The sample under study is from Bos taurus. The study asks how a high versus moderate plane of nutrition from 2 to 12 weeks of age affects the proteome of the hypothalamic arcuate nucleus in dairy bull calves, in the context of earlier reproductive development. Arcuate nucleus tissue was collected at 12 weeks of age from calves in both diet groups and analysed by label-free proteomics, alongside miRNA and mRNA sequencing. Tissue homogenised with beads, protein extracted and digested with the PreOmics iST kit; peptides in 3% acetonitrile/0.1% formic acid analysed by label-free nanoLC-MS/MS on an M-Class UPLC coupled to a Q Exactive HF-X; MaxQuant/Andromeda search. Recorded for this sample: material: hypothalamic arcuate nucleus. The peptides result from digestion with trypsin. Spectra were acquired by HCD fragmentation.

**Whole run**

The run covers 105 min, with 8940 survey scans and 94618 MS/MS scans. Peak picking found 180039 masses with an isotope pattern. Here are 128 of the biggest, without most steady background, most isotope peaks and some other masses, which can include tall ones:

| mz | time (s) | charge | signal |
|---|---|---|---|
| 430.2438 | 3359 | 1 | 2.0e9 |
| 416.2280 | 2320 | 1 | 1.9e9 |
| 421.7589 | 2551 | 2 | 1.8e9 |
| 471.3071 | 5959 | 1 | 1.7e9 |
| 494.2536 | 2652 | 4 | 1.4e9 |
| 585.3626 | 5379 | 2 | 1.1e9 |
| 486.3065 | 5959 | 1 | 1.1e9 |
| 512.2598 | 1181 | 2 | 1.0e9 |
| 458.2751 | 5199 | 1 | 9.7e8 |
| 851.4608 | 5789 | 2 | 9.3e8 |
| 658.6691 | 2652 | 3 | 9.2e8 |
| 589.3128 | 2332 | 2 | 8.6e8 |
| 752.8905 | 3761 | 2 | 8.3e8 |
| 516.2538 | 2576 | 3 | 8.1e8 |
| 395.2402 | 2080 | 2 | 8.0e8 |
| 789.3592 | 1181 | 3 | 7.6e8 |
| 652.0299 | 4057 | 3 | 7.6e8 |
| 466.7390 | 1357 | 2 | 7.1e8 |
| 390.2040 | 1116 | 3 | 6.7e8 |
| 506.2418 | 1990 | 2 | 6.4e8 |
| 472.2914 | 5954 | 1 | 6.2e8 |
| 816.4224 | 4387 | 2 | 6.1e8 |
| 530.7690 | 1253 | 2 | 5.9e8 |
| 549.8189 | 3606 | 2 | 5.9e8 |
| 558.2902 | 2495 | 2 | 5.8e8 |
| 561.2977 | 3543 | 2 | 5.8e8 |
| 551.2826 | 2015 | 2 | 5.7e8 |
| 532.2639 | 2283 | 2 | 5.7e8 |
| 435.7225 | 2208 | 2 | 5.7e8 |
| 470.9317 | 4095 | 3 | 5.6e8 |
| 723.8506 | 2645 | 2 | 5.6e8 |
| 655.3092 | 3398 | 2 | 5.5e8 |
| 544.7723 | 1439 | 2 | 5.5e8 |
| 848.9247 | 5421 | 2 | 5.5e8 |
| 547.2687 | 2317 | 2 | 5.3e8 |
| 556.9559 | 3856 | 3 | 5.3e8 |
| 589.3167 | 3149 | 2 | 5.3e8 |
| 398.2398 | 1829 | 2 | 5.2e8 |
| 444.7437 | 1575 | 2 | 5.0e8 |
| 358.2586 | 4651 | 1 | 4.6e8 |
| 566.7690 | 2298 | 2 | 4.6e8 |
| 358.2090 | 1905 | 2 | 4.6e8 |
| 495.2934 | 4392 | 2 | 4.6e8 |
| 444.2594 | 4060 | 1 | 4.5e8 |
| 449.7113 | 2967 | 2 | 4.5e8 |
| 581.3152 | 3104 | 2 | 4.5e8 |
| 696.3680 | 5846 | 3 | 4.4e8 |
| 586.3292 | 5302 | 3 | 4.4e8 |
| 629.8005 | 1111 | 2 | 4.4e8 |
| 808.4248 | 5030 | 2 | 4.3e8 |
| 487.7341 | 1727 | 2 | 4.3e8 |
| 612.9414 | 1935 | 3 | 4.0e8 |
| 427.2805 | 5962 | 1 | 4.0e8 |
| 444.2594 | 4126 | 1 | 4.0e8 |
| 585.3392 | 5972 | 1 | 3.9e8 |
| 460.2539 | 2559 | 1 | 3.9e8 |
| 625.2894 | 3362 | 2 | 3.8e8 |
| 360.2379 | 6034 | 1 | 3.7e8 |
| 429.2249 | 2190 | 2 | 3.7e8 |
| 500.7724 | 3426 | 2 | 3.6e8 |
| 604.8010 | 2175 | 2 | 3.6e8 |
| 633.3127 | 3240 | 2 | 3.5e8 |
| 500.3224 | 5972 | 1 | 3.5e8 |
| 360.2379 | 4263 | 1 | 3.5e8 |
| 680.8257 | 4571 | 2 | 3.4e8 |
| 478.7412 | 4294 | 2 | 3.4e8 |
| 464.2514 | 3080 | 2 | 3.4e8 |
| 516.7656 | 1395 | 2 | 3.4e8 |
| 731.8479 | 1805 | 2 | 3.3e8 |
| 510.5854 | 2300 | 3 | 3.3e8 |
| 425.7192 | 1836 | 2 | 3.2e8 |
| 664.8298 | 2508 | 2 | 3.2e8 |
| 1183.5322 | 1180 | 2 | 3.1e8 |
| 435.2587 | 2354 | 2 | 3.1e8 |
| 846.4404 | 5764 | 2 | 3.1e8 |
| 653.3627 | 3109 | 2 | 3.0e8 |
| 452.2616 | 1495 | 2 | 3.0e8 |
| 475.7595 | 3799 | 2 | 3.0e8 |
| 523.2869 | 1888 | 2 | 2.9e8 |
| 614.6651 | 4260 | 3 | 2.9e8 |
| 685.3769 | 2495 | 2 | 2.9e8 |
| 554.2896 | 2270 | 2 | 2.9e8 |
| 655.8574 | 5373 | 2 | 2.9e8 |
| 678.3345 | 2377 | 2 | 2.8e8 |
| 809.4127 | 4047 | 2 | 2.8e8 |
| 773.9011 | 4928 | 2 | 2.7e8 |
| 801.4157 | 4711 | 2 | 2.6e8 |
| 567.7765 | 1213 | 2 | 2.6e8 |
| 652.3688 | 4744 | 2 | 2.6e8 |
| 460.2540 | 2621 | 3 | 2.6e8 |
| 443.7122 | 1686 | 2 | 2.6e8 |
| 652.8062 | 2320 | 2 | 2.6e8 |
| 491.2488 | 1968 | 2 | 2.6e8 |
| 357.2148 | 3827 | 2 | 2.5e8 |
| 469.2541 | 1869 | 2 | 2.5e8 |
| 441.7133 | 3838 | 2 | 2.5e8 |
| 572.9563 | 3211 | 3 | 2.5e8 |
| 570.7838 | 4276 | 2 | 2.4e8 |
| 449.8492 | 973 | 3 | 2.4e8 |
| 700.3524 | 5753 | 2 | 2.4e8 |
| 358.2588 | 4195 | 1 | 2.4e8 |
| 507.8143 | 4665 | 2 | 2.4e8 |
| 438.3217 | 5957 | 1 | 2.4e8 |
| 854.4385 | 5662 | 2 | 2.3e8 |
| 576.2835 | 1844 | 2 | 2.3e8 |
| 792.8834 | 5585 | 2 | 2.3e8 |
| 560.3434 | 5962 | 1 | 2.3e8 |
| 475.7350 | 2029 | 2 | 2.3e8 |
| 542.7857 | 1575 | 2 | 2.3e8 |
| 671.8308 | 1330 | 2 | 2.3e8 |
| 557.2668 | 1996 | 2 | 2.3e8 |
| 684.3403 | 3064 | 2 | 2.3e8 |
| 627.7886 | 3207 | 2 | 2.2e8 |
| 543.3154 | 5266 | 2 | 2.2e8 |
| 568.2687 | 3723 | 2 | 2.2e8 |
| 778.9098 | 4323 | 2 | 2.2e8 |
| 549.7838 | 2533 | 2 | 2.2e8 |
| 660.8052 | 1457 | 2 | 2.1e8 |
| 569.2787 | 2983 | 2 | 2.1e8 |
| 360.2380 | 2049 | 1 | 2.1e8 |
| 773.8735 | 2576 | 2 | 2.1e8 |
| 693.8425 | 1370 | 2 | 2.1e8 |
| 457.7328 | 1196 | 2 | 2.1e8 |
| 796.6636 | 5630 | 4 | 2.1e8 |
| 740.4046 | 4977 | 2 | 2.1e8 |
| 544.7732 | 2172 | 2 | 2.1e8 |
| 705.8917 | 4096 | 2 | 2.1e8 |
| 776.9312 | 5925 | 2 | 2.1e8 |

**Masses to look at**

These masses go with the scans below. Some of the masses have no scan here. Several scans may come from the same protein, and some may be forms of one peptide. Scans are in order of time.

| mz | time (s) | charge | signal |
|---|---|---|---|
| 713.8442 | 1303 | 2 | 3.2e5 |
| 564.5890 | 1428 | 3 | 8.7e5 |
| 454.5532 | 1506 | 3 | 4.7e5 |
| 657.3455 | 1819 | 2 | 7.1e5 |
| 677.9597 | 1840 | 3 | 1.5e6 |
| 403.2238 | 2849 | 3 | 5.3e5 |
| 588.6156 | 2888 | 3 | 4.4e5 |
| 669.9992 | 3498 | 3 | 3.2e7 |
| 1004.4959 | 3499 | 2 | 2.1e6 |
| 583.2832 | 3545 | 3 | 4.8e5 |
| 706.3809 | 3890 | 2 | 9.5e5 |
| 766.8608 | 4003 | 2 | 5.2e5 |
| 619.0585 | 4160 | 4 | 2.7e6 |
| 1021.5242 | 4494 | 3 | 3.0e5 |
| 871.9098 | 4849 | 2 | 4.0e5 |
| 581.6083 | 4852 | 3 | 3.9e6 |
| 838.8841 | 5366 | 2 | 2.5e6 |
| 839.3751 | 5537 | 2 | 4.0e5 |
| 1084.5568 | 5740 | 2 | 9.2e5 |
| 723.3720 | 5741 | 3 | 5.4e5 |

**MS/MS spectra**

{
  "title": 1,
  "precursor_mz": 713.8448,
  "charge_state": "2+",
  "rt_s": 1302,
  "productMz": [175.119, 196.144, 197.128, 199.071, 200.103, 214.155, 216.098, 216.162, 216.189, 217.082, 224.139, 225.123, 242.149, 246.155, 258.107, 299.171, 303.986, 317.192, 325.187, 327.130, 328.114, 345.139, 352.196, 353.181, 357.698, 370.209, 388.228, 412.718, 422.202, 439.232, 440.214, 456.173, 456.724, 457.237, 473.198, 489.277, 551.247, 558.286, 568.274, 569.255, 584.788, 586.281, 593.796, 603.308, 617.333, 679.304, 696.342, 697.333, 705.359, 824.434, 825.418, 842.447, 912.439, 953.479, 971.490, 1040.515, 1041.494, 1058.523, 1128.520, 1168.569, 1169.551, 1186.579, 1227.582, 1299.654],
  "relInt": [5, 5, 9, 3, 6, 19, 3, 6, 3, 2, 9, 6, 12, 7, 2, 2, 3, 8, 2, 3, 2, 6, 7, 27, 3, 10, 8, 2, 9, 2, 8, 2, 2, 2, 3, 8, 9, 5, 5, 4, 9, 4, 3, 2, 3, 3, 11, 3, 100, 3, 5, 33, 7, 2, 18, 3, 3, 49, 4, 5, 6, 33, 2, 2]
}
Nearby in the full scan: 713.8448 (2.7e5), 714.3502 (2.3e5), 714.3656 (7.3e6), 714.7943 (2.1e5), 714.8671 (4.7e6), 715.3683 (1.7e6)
Sequence: AQVSEPQEPGQEK
Estimated confidence: 90%
Other possibilities: n/a
Protein: Small G protein signaling modulator 2 (SGSM2, A0AAA9S980)
Peak labels: 200.10 -> b2 | 299.17 -> b3 | 456.72 -> y8++ | 558.29 -> y5 | 912.44 -> y8 | 1041.49 -> y9 | 1128.52 -> y10 | 1227.58 -> y11
Looks chimeric with: QLQSEQPQTAAAR [z=2] - 175.12 -> y1 | 242.15 -> b2 | 246.16 -> y2 | 317.19 -> y3 | 370.21 -> b3 | 388.23 -> y4 | 457.24 -> b4 | 489.28 -> y5 | 586.28 -> b5 | 617.33 -> y6 | 842.45 -> y8 | 971.49 -> y9 | 1058.52 -> y10 | 1186.58 -> y11 | 1299.65 -> y12

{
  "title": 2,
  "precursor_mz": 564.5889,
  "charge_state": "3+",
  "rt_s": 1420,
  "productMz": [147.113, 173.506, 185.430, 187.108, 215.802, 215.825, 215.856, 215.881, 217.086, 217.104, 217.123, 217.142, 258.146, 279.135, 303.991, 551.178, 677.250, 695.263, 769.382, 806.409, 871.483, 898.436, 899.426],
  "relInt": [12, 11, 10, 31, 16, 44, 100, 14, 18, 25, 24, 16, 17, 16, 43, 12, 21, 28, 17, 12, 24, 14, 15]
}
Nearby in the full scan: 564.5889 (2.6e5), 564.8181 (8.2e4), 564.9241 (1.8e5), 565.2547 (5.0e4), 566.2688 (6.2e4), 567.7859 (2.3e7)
Sequence: HPDEDTVEAEGHEVK
Estimated confidence: 90%
Other possibilities: n/a
Protein: Protein phosphatase 4 regulatory subunit 2 (PPP4R2, F1N3Z8)
Peak labels: 147.11 -> y1 | 217.10 -> b2-H2O | 677.25 -> b6-H2O | 695.26 -> b6 | 769.38 -> y7 | 898.44 -> y8

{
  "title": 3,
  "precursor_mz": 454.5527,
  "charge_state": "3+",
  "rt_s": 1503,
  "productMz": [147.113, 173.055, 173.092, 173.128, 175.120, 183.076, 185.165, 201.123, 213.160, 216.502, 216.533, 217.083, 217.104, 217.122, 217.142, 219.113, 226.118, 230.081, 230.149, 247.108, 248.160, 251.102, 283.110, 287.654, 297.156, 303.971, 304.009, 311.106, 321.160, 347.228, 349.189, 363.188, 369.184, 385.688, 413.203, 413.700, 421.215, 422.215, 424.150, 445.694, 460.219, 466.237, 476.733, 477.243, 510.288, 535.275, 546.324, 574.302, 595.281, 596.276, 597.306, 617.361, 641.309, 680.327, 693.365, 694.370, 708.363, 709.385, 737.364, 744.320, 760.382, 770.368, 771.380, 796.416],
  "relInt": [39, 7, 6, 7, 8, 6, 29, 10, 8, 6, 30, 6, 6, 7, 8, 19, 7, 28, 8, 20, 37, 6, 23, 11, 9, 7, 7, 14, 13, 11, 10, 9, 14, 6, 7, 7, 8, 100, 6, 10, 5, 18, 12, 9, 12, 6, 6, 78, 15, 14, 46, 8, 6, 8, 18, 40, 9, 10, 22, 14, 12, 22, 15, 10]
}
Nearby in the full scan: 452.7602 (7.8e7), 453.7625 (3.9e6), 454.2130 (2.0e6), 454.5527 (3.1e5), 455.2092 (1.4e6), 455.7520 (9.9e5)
Sequence: EYVESLHQNSR
Estimated confidence: 90%
Other possibilities: n/a
Protein: Small G protein signaling modulator 2 (SGSM2, A0AAA9S980)
Peak labels: 175.12 -> y1 | 321.16 -> y5++ | 369.18 -> y6-NH3++ | 421.22 -> y7++ | 476.73 -> y8-H2O++ | 535.28 -> y9++ | 641.31 -> y5 | 737.36 -> y6-NH3

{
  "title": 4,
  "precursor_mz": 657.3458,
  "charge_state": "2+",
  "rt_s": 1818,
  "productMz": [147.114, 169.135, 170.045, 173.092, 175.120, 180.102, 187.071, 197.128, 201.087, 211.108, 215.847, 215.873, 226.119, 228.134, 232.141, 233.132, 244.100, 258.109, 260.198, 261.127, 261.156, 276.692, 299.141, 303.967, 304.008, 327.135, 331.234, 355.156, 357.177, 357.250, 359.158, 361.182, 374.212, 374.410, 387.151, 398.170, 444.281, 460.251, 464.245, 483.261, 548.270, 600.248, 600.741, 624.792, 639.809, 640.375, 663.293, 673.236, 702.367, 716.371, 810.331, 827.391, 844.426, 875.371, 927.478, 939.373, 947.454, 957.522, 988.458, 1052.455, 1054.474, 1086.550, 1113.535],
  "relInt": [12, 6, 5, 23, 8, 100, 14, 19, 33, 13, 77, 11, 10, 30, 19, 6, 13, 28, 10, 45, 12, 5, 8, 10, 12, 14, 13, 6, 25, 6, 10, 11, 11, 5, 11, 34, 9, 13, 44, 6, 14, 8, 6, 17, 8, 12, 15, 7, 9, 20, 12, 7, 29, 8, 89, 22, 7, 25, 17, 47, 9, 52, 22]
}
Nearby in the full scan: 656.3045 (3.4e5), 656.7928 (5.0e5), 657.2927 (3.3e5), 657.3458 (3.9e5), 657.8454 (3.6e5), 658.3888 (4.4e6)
Sequence: VQELQQQVEGR
Estimated confidence: 99%
Other possibilities: n/a
Protein: Small G protein signaling modulator 2 (SGSM2, A0AAA9S980)
Peak labels: 175.12 -> y1 | 211.11 -> b2-NH3 | 228.13 -> b2 | 232.14 -> y2 | 357.18 -> b3 | 361.18 -> y3 | 460.25 -> y4 | 716.37 -> y6 | 827.39 -> y7-NH3 | 844.43 -> y7 | 957.52 -> y8 | 1086.55 -> y9
Looks chimeric with: LM(+15.99)IEM(+15.99)DGTENK [z=2] - 147.11 -> y1 | 261.13 -> b2 | 261.16 -> y2 | 374.21 -> b3 | 548.27 -> y5 | 663.29 -> y6 | 810.33 -> y7 | 939.37 -> y8 | 1052.46 -> y9

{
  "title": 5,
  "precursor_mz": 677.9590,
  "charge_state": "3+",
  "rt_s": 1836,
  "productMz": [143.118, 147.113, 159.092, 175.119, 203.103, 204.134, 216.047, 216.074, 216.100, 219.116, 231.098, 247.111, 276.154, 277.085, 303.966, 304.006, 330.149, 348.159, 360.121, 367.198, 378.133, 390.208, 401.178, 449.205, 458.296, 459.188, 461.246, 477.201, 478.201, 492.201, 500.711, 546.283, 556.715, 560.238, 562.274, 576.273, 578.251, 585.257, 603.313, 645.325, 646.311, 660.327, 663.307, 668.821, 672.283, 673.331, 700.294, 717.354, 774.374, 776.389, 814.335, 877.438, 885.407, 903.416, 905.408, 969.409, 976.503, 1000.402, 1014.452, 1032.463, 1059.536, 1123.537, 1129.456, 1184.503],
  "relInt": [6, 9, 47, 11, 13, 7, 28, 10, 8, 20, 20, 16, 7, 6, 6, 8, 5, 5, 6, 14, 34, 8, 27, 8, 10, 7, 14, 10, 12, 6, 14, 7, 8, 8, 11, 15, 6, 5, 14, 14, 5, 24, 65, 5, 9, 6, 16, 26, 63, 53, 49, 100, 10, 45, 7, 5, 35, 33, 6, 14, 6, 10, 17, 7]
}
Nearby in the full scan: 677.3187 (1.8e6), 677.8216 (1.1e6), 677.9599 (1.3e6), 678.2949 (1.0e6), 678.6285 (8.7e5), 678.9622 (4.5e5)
Sequence: REDPSDNWEEGGGGGGGVEK
Estimated confidence: 99%
Other possibilities: n/a
Protein: CDV3 homolog (CDV3, E1BEM3)
Peak labels: 147.11 -> y1 | 159.09 -> immonium W | 276.15 -> y2 | 401.18 -> b3 | 492.20 -> b8-NH3++ | 500.71 -> b8++ | 546.28 -> y6 | 556.72 -> b9-NH3++ | 585.26 -> b5 | 603.31 -> y7 | 660.33 -> y8 | 672.28 -> p-NH3+++ | 700.29 -> b6 | 717.35 -> y9 | 774.37 -> y10 | 814.34 -> b7 | 885.41 -> y11-H2O | 903.42 -> y11 | 1000.40 -> b8 | 1014.45 -> y12-H2O | 1032.46 -> y12 | 1129.46 -> b9
Looks chimeric with: TEM(+15.99)VTISDASQR [z=2] - 175.12 -> y1 | 231.10 -> b2 | 378.13 -> b3 | 390.21 -> y3 | 461.25 -> y4 | 477.20 -> b4 | 576.27 -> y5 | 578.25 -> b5 | 663.31 -> y6 | 776.39 -> y7 | 877.44 -> y8 | 976.50 -> y9 | 1123.54 -> y10

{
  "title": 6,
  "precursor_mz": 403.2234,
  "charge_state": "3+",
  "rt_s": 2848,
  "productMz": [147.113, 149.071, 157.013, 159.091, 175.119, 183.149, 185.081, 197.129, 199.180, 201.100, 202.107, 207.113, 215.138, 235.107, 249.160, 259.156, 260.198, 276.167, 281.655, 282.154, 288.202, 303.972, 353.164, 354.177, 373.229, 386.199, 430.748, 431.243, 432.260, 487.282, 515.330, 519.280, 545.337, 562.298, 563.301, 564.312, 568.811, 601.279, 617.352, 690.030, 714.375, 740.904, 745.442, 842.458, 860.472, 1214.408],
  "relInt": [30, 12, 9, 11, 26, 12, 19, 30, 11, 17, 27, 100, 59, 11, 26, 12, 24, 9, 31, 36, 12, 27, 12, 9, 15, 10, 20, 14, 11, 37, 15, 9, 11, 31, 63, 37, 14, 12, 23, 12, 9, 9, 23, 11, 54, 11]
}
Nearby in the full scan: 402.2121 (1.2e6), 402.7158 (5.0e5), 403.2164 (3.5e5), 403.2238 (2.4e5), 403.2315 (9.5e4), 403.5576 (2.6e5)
Sequence: AYIDKVEELK
Estimated confidence: 99%
Other possibilities: n/a
Protein: Acyl-CoA-binding protein (DBI, P07107)
Peak labels: 147.11 -> y1 | 207.11 -> a2 | 235.11 -> b2 | 260.20 -> y2 | 373.23 -> y6++ | 430.75 -> y7++ | 487.28 -> y8++ | 568.81 -> y9++ | 617.35 -> y5 | 745.44 -> y6 | 842.46 -> y7-H2O | 860.47 -> y7

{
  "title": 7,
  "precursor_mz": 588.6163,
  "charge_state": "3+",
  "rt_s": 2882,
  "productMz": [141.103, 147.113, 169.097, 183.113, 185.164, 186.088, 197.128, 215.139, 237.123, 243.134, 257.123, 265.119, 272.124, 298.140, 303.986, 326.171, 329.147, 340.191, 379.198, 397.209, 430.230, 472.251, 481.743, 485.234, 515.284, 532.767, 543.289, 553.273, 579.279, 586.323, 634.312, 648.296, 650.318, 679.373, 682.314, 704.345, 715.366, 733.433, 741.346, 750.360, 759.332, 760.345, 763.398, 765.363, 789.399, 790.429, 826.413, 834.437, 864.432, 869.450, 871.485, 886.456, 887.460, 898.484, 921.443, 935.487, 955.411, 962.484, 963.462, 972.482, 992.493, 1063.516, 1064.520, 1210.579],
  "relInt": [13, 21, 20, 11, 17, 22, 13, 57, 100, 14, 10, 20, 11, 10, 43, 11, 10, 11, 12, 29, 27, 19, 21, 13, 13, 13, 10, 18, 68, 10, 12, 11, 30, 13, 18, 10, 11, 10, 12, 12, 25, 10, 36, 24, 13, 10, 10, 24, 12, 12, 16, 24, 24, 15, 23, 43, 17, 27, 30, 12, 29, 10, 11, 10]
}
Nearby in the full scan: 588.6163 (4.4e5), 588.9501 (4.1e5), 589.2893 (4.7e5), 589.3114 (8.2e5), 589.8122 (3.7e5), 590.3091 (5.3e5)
Sequence: TYSTTFTPM(+15.99)YHAVTK
Estimated confidence: 90%
Other possibilities: n/a
Protein: Glutathione reductase (GSR, E1BKZ1)
Peak labels: 147.11 -> y1 | 237.12 -> a2 | 265.12 -> b2 | 481.74 -> y8++ | 741.35 -> y13-H2O++ | 750.36 -> y13++ | 962.48 -> y8 | 1063.52 -> y9 | 1064.52 -> y9 iso1 | 1210.58 -> y10
Looks chimeric with: EITALAPSTM(+15.99)K [z=2] - 243.13 -> b2 | 579.28 -> y5 | 650.32 -> y6 | 763.40 -> y7 | 834.44 -> y8 | 935.49 -> y9

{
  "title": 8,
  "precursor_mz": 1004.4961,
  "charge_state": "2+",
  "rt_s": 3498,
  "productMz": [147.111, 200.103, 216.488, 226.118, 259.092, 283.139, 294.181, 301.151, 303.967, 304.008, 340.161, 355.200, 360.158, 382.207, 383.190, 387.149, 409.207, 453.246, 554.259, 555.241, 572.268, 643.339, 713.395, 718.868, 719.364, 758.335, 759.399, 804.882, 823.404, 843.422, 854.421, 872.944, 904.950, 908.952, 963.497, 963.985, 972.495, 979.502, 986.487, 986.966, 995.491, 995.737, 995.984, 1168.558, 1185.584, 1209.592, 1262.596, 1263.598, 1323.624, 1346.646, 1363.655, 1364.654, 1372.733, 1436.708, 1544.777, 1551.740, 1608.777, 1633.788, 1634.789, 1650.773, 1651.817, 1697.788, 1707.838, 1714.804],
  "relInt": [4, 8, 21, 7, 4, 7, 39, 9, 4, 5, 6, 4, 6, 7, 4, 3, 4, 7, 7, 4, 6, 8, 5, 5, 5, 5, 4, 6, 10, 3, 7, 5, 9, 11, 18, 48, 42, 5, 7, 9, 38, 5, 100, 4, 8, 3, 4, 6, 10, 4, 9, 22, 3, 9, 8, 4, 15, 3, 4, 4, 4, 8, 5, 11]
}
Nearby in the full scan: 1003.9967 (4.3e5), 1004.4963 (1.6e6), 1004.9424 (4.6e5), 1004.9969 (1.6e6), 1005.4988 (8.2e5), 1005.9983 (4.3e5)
Sequence: QATVGDINTERPGM(+15.99)LDFK
Estimated confidence: 99%
Other possibilities: n/a
Protein: Acyl-CoA-binding protein (DBI, P07107)
Peak labels: 147.11 -> y1 | 200.10 -> b2 | 283.14 -> b3-H2O | 294.18 -> y2 | 301.15 -> b3 | 382.21 -> b4-H2O | 383.19 -> b4-NH3 | 409.21 -> y3 | 554.26 -> b6-H2O | 555.24 -> b6-NH3 | 572.27 -> b6 | 718.87 -> y12++ | 719.36 -> y12++ iso1 | 759.40 -> y7-CH4SO | 804.88 -> y14++ | 823.40 -> y7 | 854.42 -> y15++ | 872.94 -> y16-CH4SO++ | 904.95 -> y16++ | 972.50 -> p-CH4SO++ | 979.50 -> y8 | 995.49 -> p-H2O++ | 995.98 -> p-NH3++ | 1168.56 -> b11-NH3 | 1185.58 -> b11 | 1209.59 -> y10 | 1323.62 -> y11 | 1436.71 -> y12 | 1544.78 -> y14-CH4SO | 1551.74 -> y13 | 1608.78 -> y14 | 1697.79 -> b16-NH3 | 1707.84 -> y15 | 1714.80 -> b16

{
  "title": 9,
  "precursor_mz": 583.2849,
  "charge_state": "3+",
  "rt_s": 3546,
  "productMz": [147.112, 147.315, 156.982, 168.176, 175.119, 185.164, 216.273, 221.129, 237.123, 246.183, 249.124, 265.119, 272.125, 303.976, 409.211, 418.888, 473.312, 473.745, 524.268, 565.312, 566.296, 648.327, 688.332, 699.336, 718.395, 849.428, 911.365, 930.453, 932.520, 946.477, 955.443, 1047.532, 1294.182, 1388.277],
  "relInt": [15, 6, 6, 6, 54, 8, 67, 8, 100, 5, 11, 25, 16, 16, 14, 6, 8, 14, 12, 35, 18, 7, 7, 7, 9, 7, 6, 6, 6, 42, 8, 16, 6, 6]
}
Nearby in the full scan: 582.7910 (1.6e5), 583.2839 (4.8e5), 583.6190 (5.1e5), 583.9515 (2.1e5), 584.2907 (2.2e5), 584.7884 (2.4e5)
Against scan 7, this peptide measures about 15.99 Da lighter. The peaks in common include scan 7's b2 and y1. Shifted by that mass, divided by the ion's charge: that scan's y8 to 946.48, y8++ to 473.75, y9 to 1047.53.
Sequence: TYSTTFTPMYHAVTK
Estimated confidence: 99%
Other possibilities: n/a
Protein: Glutathione reductase (GSR, E1BKZ1)
Peak labels: 147.11 -> y1 | 221.13 -> int(TF-CO) | 237.12 -> a2 | 249.12 -> int(TF) | 265.12 -> b2 | 473.75 -> y8++ | 524.27 -> y9++ | 648.33 -> y11++ | 718.40 -> y6 | 849.43 -> y7 | 946.48 -> y8 | 1047.53 -> y9

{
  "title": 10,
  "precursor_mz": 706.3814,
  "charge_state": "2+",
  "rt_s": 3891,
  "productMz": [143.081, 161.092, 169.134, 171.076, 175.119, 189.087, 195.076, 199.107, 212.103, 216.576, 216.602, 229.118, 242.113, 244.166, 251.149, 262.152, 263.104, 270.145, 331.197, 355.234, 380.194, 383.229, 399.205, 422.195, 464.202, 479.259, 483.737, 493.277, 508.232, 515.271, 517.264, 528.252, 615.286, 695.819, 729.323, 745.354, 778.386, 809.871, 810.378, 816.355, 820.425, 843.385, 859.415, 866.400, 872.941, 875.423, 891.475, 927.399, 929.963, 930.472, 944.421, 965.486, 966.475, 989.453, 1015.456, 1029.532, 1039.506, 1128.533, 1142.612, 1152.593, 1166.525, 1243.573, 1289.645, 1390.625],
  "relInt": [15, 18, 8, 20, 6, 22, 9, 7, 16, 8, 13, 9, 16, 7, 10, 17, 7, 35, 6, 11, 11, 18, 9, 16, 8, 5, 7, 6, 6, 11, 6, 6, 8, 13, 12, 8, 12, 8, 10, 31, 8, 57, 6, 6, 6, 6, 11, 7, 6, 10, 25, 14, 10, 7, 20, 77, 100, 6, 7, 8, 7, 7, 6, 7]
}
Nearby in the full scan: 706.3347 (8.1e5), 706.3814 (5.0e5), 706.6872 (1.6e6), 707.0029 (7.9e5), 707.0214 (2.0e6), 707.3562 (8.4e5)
Sequence: TPALPSAVNLADSR
Estimated confidence: 90%
Other possibilities: n/a
Protein: Serine/arginine repetitive matrix 2 (SRRM2, A0A3Q1M0D6)
Peak labels: 175.12 -> y1 | 199.11 -> b2 | 262.15 -> y2 | 270.15 -> b3 | 355.23 -> a4 | 383.23 -> b4 | 515.27 -> y10++ | 1029.53 -> y10 | 1142.61 -> y11
Looks chimeric with: NPSTVEVFDLAQSNSEHSR [z=3] - 212.10 -> b2 | 528.25 -> y4 | 615.29 -> y5 | 729.32 -> y6 | 816.36 -> y7 | 944.42 -> y8 | 989.45 -> b9 | 1015.46 -> y9 | 1128.53 -> y10 | 1243.57 -> y11 | 1390.63 -> y12

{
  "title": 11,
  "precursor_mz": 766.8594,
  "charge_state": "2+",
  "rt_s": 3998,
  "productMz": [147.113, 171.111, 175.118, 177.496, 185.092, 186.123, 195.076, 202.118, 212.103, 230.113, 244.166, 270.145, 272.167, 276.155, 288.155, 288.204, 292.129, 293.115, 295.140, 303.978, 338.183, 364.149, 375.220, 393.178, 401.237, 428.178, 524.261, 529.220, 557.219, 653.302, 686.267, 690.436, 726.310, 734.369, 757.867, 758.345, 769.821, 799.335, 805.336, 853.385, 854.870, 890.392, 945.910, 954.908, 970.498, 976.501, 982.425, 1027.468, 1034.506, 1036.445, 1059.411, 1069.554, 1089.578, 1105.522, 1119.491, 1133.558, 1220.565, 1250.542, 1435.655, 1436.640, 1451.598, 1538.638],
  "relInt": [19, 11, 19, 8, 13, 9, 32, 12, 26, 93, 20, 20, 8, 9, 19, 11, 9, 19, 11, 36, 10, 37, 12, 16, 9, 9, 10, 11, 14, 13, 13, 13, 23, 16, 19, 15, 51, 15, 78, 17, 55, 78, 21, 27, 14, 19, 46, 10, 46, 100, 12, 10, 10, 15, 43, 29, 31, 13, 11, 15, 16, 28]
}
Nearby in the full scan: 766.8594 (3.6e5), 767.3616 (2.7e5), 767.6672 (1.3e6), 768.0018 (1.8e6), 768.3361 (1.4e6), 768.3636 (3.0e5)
Sequence: PSQDEELMEVVEK
Estimated confidence: 99%
Other possibilities: n/a
Protein: Serine/arginine repetitive matrix 2 (SRRM2, A0A3Q1M0D6)
Peak labels: 147.11 -> y1 | 185.09 -> b2 | 276.16 -> y2 | 295.14 -> b3-H2O | 375.22 -> y3 | 428.18 -> b4 | 557.22 -> b5 | 686.27 -> b6 | 734.37 -> y6 | 757.87 -> p-H2O++ | 758.35 -> p-NH3++ | 799.34 -> b7 | 976.50 -> y8 | 1059.41 -> b9 | 1220.57 -> y10 | 1435.66 -> y12

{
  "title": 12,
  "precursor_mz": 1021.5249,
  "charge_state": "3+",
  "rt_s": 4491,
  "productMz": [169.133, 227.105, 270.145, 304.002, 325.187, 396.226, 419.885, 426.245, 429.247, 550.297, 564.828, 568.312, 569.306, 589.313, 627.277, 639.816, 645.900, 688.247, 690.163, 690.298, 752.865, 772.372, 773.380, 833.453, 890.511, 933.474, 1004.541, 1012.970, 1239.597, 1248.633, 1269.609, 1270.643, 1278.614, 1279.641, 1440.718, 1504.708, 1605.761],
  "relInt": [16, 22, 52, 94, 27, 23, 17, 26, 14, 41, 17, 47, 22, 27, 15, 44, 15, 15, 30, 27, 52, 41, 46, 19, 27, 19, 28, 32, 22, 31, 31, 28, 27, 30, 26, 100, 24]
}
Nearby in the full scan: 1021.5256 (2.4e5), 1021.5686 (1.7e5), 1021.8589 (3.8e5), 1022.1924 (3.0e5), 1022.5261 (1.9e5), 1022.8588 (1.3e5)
Sequence: TAPVQAPPAPVVVTETPEPTM(+15.99)TSGVYRPPG
Estimated confidence: 80%
Other possibilities: TAPVQAPPAPVVVTETPEP(+15.99)TMTSGVYRPPG (prob. 10%)
Too few site-determining ions to place the modification firmly.
Protein: CDV3 homolog (CDV3, E1BEM3)
Peak labels (first sequence): 227.11 -> int(PE) | 270.15 -> b3 | 325.19 -> int(PVQ) | 396.23 -> int(APVQ) | 426.25 -> y4 | 550.30 -> b6-H2O | 568.31 -> b6 | 589.31 -> y5 | 639.82 -> y12++ | 752.87 -> y14++ | 833.45 -> b9 | 933.47 -> y9 | 1239.60 -> y24-NH3++ | 1278.61 -> y12 | 1440.72 -> y14-CH4SO | 1504.71 -> y14 | 1605.76 -> y15

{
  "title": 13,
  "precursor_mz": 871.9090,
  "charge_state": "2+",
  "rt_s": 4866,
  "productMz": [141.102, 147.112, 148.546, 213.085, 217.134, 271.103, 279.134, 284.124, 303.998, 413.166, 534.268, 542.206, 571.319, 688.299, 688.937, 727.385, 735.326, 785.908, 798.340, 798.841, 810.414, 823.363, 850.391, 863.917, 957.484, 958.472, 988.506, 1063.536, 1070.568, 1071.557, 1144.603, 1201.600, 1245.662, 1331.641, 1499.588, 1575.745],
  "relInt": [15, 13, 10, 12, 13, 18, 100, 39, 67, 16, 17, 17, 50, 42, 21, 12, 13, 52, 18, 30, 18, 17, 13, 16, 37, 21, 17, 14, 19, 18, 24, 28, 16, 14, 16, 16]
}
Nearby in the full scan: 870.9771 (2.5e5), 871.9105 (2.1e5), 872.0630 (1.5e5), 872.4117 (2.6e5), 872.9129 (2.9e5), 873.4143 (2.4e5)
Sequence: PADEEMLFIYSHYK
Estimated confidence: 99%
Other possibilities: n/a
Protein: Acyl-CoA-binding protein (DBI, P07107)
Peak labels: 141.10 -> a2 | 147.11 -> y1 | 284.12 -> b3 | 413.17 -> b4 | 534.27 -> y4 | 542.21 -> b5 | 810.41 -> y6 | 957.48 -> y7 | 1070.57 -> y8 | 1201.60 -> y9

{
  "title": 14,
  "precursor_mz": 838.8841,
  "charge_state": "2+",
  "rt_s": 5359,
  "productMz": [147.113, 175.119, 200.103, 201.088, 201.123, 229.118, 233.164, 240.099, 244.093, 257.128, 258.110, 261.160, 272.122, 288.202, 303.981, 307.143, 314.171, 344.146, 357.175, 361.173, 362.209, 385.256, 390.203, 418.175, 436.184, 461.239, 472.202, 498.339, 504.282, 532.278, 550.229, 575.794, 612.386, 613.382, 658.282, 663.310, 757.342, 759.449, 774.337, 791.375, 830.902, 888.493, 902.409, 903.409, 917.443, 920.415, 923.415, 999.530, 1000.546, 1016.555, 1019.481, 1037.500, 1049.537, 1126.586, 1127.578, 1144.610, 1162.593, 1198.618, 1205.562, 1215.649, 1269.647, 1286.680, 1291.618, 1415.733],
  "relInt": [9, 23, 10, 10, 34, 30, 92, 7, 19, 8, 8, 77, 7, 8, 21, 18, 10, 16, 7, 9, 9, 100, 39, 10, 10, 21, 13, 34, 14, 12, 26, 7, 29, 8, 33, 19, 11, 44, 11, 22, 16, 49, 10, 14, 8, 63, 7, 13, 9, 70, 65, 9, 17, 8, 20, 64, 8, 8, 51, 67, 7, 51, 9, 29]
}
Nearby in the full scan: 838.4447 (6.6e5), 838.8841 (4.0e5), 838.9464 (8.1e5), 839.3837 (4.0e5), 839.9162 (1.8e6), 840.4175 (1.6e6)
Sequence: DLDQWVEQLNEC(+57.02)K
Estimated confidence: 99%
Other possibilities: n/a
Protein: Serine/threonine-protein phosphatase 2A catalytic subunit beta isoform (PPP2CB, Q0P594)
Peak labels: 147.11 -> y1 | 201.12 -> a2 | 229.12 -> b2 | 307.14 -> y2 | 344.15 -> b3 | 357.18 -> int(LDQ) | 418.18 -> y3-H2O | 436.18 -> y3 | 472.20 -> b4 | 550.23 -> y4 | 658.28 -> b5 | 663.31 -> y5 | 757.34 -> b6 | 774.34 -> y6-NH3 | 791.38 -> y6 | 902.41 -> y7-H2O | 920.42 -> y7 | 1019.48 -> y8 | 1205.56 -> y9
Looks chimeric with: FLEAAQQEFNLPIR [z=2] - 175.12 -> y1 | 261.16 -> b2 | 288.20 -> y2 | 385.26 -> y3 | 390.20 -> b3 | 461.24 -> b4 | 498.34 -> y4 | 532.28 -> b5 | 612.39 -> y5 | 759.45 -> y6 | 888.49 -> y7 | 1016.56 -> y8 | 1144.61 -> y9 | 1215.65 -> y10 | 1286.68 -> y11 | 1415.73 -> y12

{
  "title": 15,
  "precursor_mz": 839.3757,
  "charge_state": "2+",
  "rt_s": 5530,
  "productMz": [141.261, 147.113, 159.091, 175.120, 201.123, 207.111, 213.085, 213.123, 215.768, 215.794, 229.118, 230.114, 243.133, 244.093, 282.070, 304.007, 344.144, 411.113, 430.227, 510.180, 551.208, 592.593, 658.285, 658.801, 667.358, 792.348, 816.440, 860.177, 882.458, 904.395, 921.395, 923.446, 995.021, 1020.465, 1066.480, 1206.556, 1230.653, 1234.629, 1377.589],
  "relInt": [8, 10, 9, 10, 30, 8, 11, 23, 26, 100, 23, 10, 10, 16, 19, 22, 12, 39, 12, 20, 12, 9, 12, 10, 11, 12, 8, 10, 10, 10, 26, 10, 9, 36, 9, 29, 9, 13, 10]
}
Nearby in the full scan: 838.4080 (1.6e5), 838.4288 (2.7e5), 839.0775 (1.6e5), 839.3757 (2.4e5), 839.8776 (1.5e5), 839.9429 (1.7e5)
Relative to scan 14, the neutral mass is about 0.98 Da heavier. Recurring here: scan 14's b2, b3, b5 and y1. Shifted by that mass: that scan's y4 to 551.21, y6 to 792.35, y7 to 921.40, y8 to 1020.47, y9 to 1206.56.
Sequence: DLDQWVEQLN(+0.98)EC(+57.02)K
Estimated confidence: 95%
Other possibilities: n/a
Protein: Serine/threonine-protein phosphatase 2A catalytic subunit beta isoform (PPP2CB, Q0P594)
Peak labels: 147.11 -> y1 | 159.09 -> immonium W | 201.12 -> a2 | 229.12 -> b2 | 344.14 -> b3 | 551.21 -> y4 | 658.29 -> b5 | 658.80 -> y10-H2O++ | 792.35 -> y6 | 921.40 -> y7 | 1020.47 -> y8 | 1206.56 -> y9

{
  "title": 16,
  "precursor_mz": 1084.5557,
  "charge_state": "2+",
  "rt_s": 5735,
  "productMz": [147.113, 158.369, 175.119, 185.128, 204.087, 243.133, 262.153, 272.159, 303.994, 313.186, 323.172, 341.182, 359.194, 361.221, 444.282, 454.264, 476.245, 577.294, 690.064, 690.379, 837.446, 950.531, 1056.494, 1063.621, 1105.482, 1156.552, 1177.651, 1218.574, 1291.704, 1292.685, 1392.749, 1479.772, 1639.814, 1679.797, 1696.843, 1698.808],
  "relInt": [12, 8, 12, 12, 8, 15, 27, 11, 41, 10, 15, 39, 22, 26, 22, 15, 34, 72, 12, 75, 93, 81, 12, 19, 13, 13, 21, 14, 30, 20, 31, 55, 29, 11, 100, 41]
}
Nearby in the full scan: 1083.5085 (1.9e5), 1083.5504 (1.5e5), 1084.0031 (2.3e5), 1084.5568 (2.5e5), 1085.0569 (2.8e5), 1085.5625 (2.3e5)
Sequence: IASSIGC(+57.02)STNNILFLTDVSR
Estimated confidence: 99%
Other possibilities: n/a
Protein: Enolase-phosphatase E1 (ENOPH1, Q0VD27)
Peak labels: 175.12 -> y1 | 185.13 -> b2 | 262.15 -> y2 | 272.16 -> b3 | 341.18 -> b4-H2O | 359.19 -> b4 | 361.22 -> y3 | 454.26 -> b5-H2O | 476.25 -> y4 | 577.29 -> y5 | 690.38 -> y6 | 837.45 -> y7 | 950.53 -> y8 | 1063.62 -> y9 | 1105.48 -> b11 | 1177.65 -> y10 | 1218.57 -> b12 | 1291.70 -> y11 | 1392.75 -> y12 | 1479.77 -> y13 | 1639.81 -> y14 | 1679.80 -> y15-NH3 | 1696.84 -> y15

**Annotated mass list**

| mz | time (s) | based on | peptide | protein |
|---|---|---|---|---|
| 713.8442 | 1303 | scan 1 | AQVSEPQEPGQEK | SGSM2 |
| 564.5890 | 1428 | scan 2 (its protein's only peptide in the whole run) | HPDEDTVEAEGHEVK | PPP4R2 (rests on one peptide) |
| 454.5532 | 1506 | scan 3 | EYVESLHQNSR | SGSM2 |
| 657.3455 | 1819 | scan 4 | VQELQQQVEGR | SGSM2 |
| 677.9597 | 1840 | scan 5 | REDPSDNWEEGGGGGGGVEK | CDV3 |
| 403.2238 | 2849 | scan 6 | AYIDKVEELK | DBI |
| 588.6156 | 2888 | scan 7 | TYSTTFTPM(+15.99)YHAVTK | GSR |
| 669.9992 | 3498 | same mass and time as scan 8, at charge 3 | QATVGDINTERPGM(+15.99)LDFK | DBI |
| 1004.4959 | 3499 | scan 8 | QATVGDINTERPGM(+15.99)LDFK | DBI |
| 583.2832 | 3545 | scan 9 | TYSTTFTPMYHAVTK | GSR |
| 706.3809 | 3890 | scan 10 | TPALPSAVNLADSR | SRRM2 |
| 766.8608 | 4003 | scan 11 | PSQDEELMEVVEK | SRRM2 |
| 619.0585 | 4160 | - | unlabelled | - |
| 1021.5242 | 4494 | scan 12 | TAPVQAPPAPVVVTETPEPTM(+15.99)TSGVYRPPG (site uncertain) | CDV3 |
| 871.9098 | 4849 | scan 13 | PADEEMLFIYSHYK | DBI |
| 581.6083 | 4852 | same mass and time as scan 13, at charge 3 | PADEEMLFIYSHYK | DBI |
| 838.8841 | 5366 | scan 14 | DLDQWVEQLNEC(+57.02)K | PPP2CB |
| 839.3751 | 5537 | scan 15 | DLDQWVEQLN(+0.98)EC(+57.02)K | PPP2CB |
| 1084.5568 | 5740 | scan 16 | IASSIGC(+57.02)STNNILFLTDVSR | ENOPH1 |
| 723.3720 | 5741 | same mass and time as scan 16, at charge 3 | IASSIGC(+57.02)STNNILFLTDVSR | ENOPH1 |

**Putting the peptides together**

- Scans 1, 3 and 4: 3 peptides of Small G protein signaling modulator 2 (SGSM2, A0AAA9S980). These scans cover residues 94-104, 250-260 and 797-809 of its 1054 residues.
- Scans 5 and 12: 2 peptides of CDV3 homolog (CDV3, E1BEM3). These scans cover residues 117-136 and 144-173 of its 258 residues.
- Scans 6, 8 and 13: 3 peptides of Acyl-CoA-binding protein (DBI, P07107). These scans cover residues 20-51 and 73-82 of its 87 residues.
- Scans 10 and 11: 2 peptides of Serine/arginine repetitive matrix 2 (SRRM2, A0A3Q1M0D6). These scans cover residues 1219-1231 and 2229-2242 of its 2741 residues.